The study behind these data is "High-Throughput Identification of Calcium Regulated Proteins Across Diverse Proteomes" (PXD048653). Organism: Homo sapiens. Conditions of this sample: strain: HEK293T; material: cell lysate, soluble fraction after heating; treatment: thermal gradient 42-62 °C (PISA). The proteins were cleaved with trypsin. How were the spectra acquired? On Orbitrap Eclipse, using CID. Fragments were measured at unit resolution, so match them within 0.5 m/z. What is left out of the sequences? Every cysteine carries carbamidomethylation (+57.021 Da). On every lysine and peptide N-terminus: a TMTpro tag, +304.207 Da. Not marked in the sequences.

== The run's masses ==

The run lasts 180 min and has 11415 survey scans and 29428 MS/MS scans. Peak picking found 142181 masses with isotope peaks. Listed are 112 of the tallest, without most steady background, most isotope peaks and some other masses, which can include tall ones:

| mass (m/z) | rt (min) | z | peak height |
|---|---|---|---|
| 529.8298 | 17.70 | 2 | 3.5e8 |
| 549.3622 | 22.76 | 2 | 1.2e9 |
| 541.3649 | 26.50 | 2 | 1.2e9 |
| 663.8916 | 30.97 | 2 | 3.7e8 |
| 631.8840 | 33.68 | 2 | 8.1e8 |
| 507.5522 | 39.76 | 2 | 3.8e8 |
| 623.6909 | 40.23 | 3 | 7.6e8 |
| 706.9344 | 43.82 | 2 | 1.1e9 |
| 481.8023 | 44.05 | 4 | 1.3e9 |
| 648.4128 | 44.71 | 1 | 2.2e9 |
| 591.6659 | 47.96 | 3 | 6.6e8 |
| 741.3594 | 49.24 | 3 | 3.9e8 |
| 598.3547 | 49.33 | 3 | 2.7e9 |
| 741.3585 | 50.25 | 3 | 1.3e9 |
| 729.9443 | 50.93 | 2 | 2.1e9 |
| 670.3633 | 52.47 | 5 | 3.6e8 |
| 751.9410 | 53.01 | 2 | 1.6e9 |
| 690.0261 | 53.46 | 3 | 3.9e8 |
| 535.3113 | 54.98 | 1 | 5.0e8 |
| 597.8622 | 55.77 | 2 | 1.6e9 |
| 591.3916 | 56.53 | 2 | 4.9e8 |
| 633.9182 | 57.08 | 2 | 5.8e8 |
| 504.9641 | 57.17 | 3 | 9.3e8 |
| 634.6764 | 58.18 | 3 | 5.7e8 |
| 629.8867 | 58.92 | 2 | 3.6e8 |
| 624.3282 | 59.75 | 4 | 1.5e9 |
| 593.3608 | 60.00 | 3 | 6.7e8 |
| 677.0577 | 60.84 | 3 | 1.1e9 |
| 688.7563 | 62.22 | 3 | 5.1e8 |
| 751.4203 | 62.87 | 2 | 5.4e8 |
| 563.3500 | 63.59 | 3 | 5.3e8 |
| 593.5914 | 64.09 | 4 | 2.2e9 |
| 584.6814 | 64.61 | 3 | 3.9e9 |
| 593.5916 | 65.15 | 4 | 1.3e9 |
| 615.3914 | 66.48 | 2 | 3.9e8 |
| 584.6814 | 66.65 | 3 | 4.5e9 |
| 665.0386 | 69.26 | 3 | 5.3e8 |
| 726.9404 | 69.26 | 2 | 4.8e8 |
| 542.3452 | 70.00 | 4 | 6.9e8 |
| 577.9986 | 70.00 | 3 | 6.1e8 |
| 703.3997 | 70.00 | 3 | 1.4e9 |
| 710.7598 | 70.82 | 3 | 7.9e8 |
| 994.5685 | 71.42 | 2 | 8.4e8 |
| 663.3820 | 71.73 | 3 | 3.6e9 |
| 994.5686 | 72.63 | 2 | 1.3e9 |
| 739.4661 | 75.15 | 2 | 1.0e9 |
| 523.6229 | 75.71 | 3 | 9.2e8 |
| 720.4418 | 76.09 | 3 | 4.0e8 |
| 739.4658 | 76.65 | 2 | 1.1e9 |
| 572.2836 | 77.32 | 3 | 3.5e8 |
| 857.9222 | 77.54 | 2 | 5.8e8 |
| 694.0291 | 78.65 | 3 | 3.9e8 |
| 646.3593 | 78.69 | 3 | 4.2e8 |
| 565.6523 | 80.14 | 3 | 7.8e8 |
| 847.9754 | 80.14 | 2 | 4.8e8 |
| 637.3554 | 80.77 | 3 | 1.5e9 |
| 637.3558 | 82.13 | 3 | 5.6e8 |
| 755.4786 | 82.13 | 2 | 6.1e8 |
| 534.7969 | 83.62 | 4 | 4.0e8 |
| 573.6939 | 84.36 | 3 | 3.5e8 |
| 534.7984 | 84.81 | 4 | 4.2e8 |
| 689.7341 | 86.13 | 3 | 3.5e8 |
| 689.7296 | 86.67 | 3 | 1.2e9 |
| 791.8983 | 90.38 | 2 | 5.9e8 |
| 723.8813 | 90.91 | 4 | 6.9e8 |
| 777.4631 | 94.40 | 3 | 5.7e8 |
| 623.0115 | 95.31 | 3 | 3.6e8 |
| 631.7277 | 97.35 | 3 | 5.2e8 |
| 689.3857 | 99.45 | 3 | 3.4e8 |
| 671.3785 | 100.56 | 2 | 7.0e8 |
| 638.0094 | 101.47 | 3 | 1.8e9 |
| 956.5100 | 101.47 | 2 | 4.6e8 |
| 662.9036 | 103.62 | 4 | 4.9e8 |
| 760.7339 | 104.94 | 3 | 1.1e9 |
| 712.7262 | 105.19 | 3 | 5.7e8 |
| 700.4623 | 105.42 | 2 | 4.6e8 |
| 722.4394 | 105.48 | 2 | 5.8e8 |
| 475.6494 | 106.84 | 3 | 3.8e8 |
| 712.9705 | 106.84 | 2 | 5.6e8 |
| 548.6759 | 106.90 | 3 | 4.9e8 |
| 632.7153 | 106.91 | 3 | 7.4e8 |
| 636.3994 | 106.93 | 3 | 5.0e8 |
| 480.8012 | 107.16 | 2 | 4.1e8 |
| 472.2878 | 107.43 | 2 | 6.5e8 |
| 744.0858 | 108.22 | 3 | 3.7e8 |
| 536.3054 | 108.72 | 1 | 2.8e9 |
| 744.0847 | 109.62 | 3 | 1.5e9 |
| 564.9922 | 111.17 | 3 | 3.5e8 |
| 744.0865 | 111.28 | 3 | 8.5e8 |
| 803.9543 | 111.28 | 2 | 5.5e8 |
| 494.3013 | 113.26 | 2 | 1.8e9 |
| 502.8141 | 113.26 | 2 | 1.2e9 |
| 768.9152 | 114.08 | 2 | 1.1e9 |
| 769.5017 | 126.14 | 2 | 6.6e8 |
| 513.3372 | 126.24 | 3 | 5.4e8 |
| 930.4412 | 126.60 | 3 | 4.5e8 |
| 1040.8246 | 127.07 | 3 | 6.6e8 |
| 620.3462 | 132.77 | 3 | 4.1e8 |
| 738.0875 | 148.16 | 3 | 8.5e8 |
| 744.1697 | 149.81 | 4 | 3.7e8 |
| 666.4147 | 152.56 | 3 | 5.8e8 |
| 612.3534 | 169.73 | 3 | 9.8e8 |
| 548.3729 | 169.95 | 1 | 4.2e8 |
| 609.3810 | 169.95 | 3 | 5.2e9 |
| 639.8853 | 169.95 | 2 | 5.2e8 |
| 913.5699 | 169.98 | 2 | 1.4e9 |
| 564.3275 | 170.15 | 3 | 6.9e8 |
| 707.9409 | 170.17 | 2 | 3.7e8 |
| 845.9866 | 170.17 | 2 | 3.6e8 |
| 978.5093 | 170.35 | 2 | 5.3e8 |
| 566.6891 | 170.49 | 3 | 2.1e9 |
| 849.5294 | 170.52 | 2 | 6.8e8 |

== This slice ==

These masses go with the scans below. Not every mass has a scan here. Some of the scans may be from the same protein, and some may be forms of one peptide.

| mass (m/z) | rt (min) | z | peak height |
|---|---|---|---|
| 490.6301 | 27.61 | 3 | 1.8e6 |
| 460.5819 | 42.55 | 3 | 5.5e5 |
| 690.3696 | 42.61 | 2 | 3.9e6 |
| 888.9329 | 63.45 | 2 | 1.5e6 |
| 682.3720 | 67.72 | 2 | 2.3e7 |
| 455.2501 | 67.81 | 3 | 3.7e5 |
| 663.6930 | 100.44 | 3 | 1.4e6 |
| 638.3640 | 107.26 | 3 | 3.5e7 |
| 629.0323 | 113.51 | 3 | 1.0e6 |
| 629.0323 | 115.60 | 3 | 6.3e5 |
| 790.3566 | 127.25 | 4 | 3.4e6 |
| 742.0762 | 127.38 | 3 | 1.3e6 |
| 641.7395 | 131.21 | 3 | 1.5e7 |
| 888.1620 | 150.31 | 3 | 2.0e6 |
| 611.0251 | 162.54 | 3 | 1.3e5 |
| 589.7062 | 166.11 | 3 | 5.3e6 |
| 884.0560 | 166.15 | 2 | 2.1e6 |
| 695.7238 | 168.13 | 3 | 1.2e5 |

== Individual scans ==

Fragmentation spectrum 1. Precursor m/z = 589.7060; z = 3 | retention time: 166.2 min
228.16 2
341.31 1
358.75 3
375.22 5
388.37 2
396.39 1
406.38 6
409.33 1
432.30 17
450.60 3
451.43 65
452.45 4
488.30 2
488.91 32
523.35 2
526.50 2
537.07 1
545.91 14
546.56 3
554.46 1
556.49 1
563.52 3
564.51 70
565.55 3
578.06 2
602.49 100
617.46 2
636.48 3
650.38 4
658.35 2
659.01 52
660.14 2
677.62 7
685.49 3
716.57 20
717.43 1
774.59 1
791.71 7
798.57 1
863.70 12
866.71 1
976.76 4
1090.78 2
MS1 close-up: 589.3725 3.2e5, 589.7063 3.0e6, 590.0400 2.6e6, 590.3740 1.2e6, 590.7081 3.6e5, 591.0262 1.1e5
Leading candidate: TPGGVFLNLLK (confidence 99%)
Fragment assignments:
b5^2: 358.75
b1: 406.38
b6^2: 432.30
y1: 451.43
y1 iso1: 452.45
b7^2: 488.91
b8^2: 545.91
y2-H2O: 546.56
y2: 564.51
y2 iso1: 565.55
b9^2: 602.49
b4: 617.46
b10^2: 659.01
y3: 677.62
b5: 716.57
b5 iso1: 717.43
y4: 791.71
b6: 863.70
b7: 976.76
b8: 1090.78

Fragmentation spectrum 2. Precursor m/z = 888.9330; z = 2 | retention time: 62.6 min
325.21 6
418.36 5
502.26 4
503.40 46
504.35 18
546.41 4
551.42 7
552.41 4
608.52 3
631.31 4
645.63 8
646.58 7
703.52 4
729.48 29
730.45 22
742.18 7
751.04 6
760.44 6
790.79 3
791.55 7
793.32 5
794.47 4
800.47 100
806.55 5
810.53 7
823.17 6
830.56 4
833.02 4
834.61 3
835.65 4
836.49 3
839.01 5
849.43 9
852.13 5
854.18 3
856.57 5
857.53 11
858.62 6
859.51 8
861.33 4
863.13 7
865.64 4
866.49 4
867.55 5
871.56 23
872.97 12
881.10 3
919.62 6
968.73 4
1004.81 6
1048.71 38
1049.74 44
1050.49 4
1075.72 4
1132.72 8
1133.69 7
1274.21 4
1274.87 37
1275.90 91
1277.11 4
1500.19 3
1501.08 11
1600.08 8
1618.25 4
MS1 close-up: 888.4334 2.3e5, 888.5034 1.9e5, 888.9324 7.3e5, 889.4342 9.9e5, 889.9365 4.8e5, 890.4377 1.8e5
Leading candidate: LQVGGCEPEPQVC (confidence 99%)
Fragment assignments:
b1: 418.36
y4: 503.40
y4 iso1: 504.35
b2: 546.41
b3: 645.63
y6: 729.48
b6: 919.62
b7: 1048.71
y9: 1075.72
y10: 1132.72
y10 iso1: 1133.69
b9: 1274.87

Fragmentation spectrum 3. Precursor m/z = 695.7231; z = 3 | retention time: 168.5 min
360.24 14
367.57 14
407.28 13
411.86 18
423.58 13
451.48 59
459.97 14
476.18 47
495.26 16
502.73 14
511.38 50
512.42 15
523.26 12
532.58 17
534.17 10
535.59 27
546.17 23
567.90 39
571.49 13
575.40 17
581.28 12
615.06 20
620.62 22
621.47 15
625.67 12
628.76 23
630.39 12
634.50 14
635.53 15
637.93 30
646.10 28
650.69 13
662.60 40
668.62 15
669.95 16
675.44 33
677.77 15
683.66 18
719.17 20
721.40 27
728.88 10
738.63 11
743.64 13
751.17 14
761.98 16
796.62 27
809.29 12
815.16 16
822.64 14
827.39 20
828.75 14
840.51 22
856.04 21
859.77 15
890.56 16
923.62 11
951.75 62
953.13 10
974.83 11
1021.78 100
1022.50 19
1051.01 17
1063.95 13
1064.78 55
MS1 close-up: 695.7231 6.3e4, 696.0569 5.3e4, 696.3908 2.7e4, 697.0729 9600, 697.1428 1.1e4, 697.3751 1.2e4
Leading candidate: LQEFELPYVSVTSLR (confidence 99%)
Fragment assignments:
y4: 476.18
y9^2: 511.38
y10^2: 567.90
y5: 575.40
y6: 662.60
b3: 675.44
b4: 822.64
b12^2: 856.04
b5: 951.75
y9: 1021.78
b6: 1064.78

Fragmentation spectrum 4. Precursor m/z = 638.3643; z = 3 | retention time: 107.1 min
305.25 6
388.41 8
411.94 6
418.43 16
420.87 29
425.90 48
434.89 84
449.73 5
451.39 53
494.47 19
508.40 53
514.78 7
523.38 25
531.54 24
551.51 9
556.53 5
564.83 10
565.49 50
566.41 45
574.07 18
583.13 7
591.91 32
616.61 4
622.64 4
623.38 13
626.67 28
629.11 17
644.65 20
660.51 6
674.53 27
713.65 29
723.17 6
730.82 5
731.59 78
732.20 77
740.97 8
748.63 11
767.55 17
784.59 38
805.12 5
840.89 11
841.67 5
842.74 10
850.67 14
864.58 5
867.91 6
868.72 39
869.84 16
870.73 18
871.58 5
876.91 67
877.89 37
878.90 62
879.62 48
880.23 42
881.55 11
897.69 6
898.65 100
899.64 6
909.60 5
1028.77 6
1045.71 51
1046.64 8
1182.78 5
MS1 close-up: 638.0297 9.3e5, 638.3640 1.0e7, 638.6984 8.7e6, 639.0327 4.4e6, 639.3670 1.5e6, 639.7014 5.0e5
Leading candidate: ILLSHFNW(diox)DK (confidence 90%)
Fragment assignments:
b1: 418.43
b5-H2O^2: 425.90
b5^2: 434.89
y1: 451.39
b6^2: 508.40
y5^2: 523.38
b2: 531.54
b7-H2O^2: 556.53
b7^2: 565.49
y6-H2O^2: 583.13
y6^2: 591.91
a3: 616.61
b3-H2O or y7-H2O^2: 626.67
b3: 644.65
b8^2: 674.53
b4-H2O: 713.65
b9-H2O^2: 723.17
b4: 731.59
b9^2: 732.20
y9^2: 748.63
y3-NH3: 767.55
y3: 784.59
b5-H2O: 850.67
b5: 868.72
b5 iso1: 869.84
y4-NH3: 881.55
y4: 898.65
y4 iso1: 899.64
y5: 1045.71
y5 iso1: 1046.64
y6: 1182.78

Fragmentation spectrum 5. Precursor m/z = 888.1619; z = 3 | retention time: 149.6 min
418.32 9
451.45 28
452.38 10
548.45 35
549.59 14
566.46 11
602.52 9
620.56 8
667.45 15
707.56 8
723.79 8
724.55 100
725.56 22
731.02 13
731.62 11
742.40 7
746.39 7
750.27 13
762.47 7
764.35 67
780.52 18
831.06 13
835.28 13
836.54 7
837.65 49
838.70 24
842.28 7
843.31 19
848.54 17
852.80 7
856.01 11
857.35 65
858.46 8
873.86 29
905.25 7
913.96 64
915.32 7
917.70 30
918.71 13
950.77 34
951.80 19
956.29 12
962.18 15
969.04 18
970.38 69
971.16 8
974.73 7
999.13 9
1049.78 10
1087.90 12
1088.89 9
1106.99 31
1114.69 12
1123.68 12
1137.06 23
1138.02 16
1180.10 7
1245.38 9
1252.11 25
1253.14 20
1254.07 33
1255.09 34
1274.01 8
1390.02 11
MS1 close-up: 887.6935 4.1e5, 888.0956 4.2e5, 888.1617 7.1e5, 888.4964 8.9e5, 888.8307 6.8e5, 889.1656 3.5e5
Leading candidate: ILAEADGLSTNHWLIGTDK (confidence 99%)
Fragment assignments:
b1: 418.32
y1: 451.45
y1 iso1: 452.38
y2-H2O: 548.45
y2-H2O iso1: 549.59
y2: 566.46
b3: 602.52
y3: 667.45
y4-NH3: 707.56
y4: 724.55
y4 iso1: 725.56
b4: 731.62
b12^2: 764.35
y5: 837.65
y5 iso1: 838.70
b13^2: 857.35
y13^2: 873.86
b14^2: 913.96
b6: 917.70
b6 iso1: 918.71
y6: 950.77
y6 iso1: 951.80
b15^2: 970.38
b7: 974.73
b8: 1087.90
b8 iso1: 1088.89
b18^2: 1106.99
y8: 1274.01
b11: 1390.02

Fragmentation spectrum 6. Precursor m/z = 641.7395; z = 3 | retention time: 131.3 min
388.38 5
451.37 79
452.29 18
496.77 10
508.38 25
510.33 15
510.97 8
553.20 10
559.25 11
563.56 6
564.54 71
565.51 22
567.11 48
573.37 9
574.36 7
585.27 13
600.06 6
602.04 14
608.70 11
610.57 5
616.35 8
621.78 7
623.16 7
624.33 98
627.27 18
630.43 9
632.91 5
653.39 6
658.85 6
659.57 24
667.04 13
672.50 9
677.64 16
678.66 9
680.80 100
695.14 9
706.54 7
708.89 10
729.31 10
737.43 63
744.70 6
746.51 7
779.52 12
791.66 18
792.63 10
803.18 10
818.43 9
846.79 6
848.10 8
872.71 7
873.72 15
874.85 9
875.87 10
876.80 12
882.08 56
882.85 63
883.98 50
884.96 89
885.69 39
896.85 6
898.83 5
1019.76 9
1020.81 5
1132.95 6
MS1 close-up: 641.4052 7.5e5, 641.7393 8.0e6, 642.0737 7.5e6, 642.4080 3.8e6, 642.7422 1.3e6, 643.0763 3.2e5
Relative to scan 1, the neutral mass is about 156.10 Da heavier. Shared peaks include that scan's y1, y2, y3 and y4. Moved by the same mass, divided by the ion's charge: that scan's b5 to 872.71 (b6 here), b6 to 1019.76 (b7 here), b6^2 to 510.33 (b7^2 here), b7^2 to 567.11 (b8^2 here), b8^2 to 624.33 (b9^2 here).
Leading candidate: RTPGGVFLNLLK (confidence 99%)
Fragment assignments:
y1: 451.37
y1 iso1: 452.29
b7^2: 510.33
y2: 564.54
y2 iso1: 565.51
b8^2: 567.11
b9^2: 624.33
y9^2: 632.91
b3: 659.57
y3: 677.64
y3 iso1: 678.66
b10^2: 680.80
b11^2: 737.43
y4: 791.66
y4 iso1: 792.63
b6: 872.71
b7: 1019.76
b7 iso1: 1020.81

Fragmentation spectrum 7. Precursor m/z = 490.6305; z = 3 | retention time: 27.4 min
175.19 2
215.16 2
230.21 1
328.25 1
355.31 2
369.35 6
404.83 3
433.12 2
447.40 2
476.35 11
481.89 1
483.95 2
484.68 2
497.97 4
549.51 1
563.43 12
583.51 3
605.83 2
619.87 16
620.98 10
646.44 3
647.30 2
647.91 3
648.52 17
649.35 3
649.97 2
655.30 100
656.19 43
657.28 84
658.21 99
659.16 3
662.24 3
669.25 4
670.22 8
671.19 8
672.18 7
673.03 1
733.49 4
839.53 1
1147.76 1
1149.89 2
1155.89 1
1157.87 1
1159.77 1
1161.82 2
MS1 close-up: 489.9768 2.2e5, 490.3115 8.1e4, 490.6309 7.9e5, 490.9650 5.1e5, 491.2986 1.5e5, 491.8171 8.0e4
Leading candidate: KAGEMLGR (confidence 90%)
Fragment assignments:
b1^2: 369.35
b2^2: 404.83
y4: 476.35
prec-H2O^3: 484.68
b4^2: 497.97
b5^2: 563.43
b6^2: 619.87
b7^2: 648.52
y6: 662.24
y7: 733.49

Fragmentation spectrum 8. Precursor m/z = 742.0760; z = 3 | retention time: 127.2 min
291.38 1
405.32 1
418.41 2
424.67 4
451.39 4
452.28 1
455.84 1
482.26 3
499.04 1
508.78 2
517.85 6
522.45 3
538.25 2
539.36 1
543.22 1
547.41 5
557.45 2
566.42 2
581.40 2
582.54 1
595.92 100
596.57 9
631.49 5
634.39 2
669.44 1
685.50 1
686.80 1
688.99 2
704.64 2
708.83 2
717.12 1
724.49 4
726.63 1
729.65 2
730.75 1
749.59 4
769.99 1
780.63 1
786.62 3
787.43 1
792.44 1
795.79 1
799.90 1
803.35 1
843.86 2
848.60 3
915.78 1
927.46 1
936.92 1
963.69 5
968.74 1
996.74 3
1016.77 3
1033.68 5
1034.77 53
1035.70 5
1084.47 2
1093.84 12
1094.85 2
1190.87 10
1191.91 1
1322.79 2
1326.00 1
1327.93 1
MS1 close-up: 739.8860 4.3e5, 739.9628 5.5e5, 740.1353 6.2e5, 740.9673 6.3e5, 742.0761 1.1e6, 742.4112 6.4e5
Leading candidate: LSEDVDAPPPLGGAELALR (confidence 99%)
Fragment assignments:
y11^2: 547.41
y12^2: 595.92
y13^2: 631.49
y14^2: 688.99
b4: 749.59
y8: 786.62
y8 iso1: 787.43
b5: 848.60
b6: 963.69
y10: 996.74
b7: 1034.77
b7 iso1: 1035.70
y11: 1093.84
y11 iso1: 1094.85
y12: 1190.87
y12 iso1: 1191.91

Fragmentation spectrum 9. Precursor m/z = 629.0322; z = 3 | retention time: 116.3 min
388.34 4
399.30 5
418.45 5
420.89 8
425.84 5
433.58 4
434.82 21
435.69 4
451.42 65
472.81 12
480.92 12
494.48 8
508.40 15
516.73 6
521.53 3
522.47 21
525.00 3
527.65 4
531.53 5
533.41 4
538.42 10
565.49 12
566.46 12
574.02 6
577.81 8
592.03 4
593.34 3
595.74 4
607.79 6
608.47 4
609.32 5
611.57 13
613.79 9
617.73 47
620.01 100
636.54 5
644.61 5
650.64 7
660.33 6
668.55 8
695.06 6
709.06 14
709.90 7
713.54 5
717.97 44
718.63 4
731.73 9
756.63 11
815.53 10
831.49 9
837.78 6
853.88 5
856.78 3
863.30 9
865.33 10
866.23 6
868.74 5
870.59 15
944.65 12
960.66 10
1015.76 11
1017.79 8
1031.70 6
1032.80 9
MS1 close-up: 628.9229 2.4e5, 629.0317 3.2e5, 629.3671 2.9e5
Compared with scan 4, the neutral mass is about 28.00 Da lighter. The peaks in common include scan 4's b2, b3, b4, b5, b5^2, b6^2, b7^2 and y1. Shifted by that mass, divided by the ion's charge: that scan's b9^2 to 717.97, y3 to 756.63, y4 to 870.59.
Leading candidate: ILLSHFNW(kyn)DK (confidence 90%)
Fragment assignments:
b1: 418.45
b5^2: 434.82
y1: 451.42
b6^2: 508.40
b2: 531.53
b7^2: 565.49
y2: 566.46
b3: 644.61
b9-H2O^2: 709.06
b9^2: 717.97
b4: 731.73
y3: 756.63
b5: 868.74
y4: 870.59
b6: 1015.76

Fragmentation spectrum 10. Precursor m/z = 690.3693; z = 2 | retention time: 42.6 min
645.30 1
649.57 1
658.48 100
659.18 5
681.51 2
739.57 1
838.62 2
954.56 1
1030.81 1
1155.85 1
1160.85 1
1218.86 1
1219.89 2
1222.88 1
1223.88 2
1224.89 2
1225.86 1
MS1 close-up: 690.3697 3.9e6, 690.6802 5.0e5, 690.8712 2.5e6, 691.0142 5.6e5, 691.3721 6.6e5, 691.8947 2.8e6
Leading candidate: TYGLVGYM(ox)R (confidence 90%)
Fragment assignments: -

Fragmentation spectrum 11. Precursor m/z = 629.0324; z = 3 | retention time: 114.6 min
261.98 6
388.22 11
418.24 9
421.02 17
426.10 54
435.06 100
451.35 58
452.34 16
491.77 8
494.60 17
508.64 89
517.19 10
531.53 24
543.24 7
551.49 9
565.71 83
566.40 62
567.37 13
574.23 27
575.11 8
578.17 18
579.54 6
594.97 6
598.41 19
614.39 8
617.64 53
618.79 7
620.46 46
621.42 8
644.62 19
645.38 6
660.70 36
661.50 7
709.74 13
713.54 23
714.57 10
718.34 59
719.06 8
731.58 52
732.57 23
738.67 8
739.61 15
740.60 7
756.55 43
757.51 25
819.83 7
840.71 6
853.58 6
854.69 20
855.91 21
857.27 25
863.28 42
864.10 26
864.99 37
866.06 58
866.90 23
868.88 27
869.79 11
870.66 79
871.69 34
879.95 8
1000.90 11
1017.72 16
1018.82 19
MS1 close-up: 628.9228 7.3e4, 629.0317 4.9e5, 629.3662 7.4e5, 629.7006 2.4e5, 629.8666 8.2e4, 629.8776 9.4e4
The same precursor as scan 9, but 2 min earlier. The peaks in common include scan 9's b5^2, b6^2, b7^2, b9^2, y1, y2, y3 and y4.
Leading candidate: ILLSHFNW(kyn)DK (confidence 90%)
Fragment assignments:
b1: 418.24
b5-H2O^2: 426.10
b5^2: 435.06
y1: 451.35
y1 iso1: 452.34
b6^2: 508.64
b2: 531.53
b7^2: 565.71
y2: 566.40
y2 iso1: 567.37
y6^2: 578.17
b3: 644.62
b8^2: 660.70
b4-H2O: 713.54
b4-H2O iso1: 714.57
b9^2: 718.34
b4: 731.58
b4 iso1: 732.57
y3: 756.55
y3 iso1: 757.51
y4-NH3: 853.58
y4: 870.66
y4 iso1: 871.69
y5: 1017.72

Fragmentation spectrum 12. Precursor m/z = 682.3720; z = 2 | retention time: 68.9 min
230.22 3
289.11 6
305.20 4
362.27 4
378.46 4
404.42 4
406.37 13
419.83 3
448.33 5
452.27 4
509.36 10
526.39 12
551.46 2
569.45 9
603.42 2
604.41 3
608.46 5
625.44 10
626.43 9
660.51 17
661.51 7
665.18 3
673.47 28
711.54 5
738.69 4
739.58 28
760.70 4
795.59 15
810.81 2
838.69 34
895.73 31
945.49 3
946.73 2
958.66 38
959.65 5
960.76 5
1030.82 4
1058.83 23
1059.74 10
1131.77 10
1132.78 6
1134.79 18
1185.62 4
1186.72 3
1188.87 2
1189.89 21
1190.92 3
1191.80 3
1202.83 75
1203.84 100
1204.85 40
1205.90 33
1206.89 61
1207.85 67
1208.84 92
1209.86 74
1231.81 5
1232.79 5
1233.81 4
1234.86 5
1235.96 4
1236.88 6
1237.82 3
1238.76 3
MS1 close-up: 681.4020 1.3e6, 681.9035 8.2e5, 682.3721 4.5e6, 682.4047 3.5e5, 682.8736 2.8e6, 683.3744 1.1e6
Leading candidate: TYGLVGYMR (confidence 99%)
Fragment assignments:
a1: 378.46
b1: 406.37
y3-NH3: 452.27
y4-NH3: 509.36
y4: 526.39
b2-H2O: 551.46
b2: 569.45
y5: 625.44
prec-H2O^2: 673.47
y6: 738.69
b4: 739.58
y7: 795.59
b5: 838.69
b6: 895.73
y8: 958.66
y8 iso1: 959.65
a7: 1030.82
b7: 1058.83
b7 iso1: 1059.74
b8: 1189.89
b8 iso1: 1190.92

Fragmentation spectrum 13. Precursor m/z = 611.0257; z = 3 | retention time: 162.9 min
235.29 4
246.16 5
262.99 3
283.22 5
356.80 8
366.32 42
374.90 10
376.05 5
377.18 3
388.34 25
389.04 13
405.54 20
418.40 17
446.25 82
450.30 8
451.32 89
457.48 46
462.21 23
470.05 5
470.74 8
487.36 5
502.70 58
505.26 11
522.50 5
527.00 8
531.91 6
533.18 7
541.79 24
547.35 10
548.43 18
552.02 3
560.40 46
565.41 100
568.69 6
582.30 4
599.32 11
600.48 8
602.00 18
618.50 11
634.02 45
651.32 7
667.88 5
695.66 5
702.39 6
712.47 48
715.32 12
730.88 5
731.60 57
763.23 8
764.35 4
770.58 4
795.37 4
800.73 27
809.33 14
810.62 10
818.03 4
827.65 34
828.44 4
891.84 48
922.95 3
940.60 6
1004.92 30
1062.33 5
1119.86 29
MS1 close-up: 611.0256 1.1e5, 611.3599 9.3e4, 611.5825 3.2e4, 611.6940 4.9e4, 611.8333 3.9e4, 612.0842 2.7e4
Leading candidate: LSLLCIDFNK (confidence 99%)
Fragment assignments:
y3^2: 356.80
b1: 418.40
b5^2: 446.25
y1: 451.32
y5-H2O^2 or y5-NH3^2: 462.21
y5^2: 470.74
b2-H2O: 487.36
b6^2: 502.70
b2: 505.26
y2-H2O: 547.35
y2-NH3: 548.43
b7^2: 560.40
y2: 565.41
b3: 618.50
b8^2: 634.02
y3: 712.47
b4: 731.60
y4-NH3: 810.62
y4: 827.65
b5: 891.84
y5: 940.60
b6: 1004.92
b7: 1119.86

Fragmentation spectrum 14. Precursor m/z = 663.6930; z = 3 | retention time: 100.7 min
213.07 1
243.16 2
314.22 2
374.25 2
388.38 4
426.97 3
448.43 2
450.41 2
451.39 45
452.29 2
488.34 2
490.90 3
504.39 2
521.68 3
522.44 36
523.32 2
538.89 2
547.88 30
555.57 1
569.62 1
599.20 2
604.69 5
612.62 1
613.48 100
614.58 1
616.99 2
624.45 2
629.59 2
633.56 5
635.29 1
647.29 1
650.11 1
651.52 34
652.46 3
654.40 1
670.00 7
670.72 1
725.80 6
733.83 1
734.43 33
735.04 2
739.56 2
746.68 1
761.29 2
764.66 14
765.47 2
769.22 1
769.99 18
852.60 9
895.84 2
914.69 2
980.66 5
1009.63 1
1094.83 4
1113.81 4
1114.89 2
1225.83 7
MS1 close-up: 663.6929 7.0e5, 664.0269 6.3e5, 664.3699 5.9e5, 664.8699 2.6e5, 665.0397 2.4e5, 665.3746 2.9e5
Leading candidate: AM(ox)TDLQNMLEAK (confidence 99%)
Fragment assignments:
y1: 451.39
y1 iso1: 452.29
b6^2: 490.90
y2: 522.44
b7-H2O^2: 538.89
b7^2: 547.88
b8^2: 613.48
y8-H2O^2: 616.99
y3-H2O: 633.56
y3: 651.52
y3 iso1: 652.46
b9^2: 670.00
b4: 739.56
y4: 764.66
y4 iso1: 765.47
b11^2: 769.99
b5: 852.60
b6: 980.66
b7: 1094.83
b8: 1225.83

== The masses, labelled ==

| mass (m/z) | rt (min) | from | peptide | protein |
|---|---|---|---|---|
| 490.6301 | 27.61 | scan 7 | KAGEMLGR | NAGK |
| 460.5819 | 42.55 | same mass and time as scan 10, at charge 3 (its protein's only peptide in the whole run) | TYGLVGYM(ox)R | NAE1 (rests on one peptide) |
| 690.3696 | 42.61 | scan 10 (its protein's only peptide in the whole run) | TYGLVGYM(ox)R | NAE1 (rests on one peptide) |
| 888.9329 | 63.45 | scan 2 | LQVGGCEPEPQVC | THOP1 |
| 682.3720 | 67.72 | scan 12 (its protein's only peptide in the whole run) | TYGLVGYMR | NAE1 (rests on one peptide) |
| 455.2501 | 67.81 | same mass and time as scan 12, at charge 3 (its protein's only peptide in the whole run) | TYGLVGYMR | NAE1 (rests on one peptide) |
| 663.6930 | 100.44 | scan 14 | AM(ox)TDLQNMLEAK | GOLGA3 |
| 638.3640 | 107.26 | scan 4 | ILLSHFNW(diox)DK | ARIH1 |
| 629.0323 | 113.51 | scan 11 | ILLSHFNW(kyn)DK | ARIH1 |
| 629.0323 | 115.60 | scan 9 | ILLSHFNW(kyn)DK | ARIH1 |
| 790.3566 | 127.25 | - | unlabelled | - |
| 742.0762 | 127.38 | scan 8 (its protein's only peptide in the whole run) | LSEDVDAPPPLGGAELALR | MGRN1 (rests on one peptide) |
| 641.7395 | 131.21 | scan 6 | RTPGGVFLNLLK | PHAX |
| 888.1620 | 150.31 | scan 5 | ILAEADGLSTNHWLIGTDK | NAGK |
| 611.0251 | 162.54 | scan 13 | LSLLCIDFNK | THOP1 |
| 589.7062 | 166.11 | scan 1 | TPGGVFLNLLK | PHAX |
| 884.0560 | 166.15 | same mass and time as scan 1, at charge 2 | TPGGVFLNLLK | PHAX |
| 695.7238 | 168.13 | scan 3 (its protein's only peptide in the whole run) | LQEFELPYVSVTSLR | SNX17 (rests on one peptide) |

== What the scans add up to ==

- Scans 1 and 6: 2 peptides of Phosphorylated adapter RNA export protein (PHAX, Q9H814). These scans cover residues 283-294 of its 394 residues.
- Scans 2 and 13: 2 peptides of Thimet oligopeptidase (THOP1, P52888). These scans cover residues 171-180 and 677-689 of its 689 residues.
- Scans 5 and 7: 2 peptides of N-acetyl-D-glucosamine kinase (NAGK, Q9UJ70). These scans cover residues 26-44 and 237-244 of its 344 residues.